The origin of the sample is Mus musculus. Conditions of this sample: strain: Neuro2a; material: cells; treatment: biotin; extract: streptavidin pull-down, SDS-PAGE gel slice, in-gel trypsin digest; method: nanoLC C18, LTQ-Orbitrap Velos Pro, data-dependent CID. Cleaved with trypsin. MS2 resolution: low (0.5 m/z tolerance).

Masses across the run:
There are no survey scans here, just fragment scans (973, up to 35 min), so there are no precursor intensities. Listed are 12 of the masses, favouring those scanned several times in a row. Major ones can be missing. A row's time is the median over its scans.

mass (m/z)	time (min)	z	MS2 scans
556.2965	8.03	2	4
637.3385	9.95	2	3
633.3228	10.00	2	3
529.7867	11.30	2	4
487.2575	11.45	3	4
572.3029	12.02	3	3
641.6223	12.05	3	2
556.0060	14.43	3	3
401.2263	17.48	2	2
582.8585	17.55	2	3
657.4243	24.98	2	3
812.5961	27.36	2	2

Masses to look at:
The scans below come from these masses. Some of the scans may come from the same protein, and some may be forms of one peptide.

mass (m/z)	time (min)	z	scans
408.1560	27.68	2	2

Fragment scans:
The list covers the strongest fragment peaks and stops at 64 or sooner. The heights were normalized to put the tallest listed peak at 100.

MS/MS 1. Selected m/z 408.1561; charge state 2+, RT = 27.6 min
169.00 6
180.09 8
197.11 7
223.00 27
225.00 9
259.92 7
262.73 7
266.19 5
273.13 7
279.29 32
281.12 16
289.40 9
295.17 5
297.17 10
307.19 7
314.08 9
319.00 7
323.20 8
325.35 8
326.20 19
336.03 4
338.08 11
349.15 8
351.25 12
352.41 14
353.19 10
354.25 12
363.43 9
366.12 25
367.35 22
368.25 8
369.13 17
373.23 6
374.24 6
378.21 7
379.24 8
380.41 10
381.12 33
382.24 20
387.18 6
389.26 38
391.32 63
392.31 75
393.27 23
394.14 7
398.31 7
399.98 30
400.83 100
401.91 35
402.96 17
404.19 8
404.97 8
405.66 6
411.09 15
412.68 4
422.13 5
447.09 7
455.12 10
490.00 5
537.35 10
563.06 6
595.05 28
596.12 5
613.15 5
Labelled peaks: none made
First choice: unassigned

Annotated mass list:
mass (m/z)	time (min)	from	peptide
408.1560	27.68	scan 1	unlabelled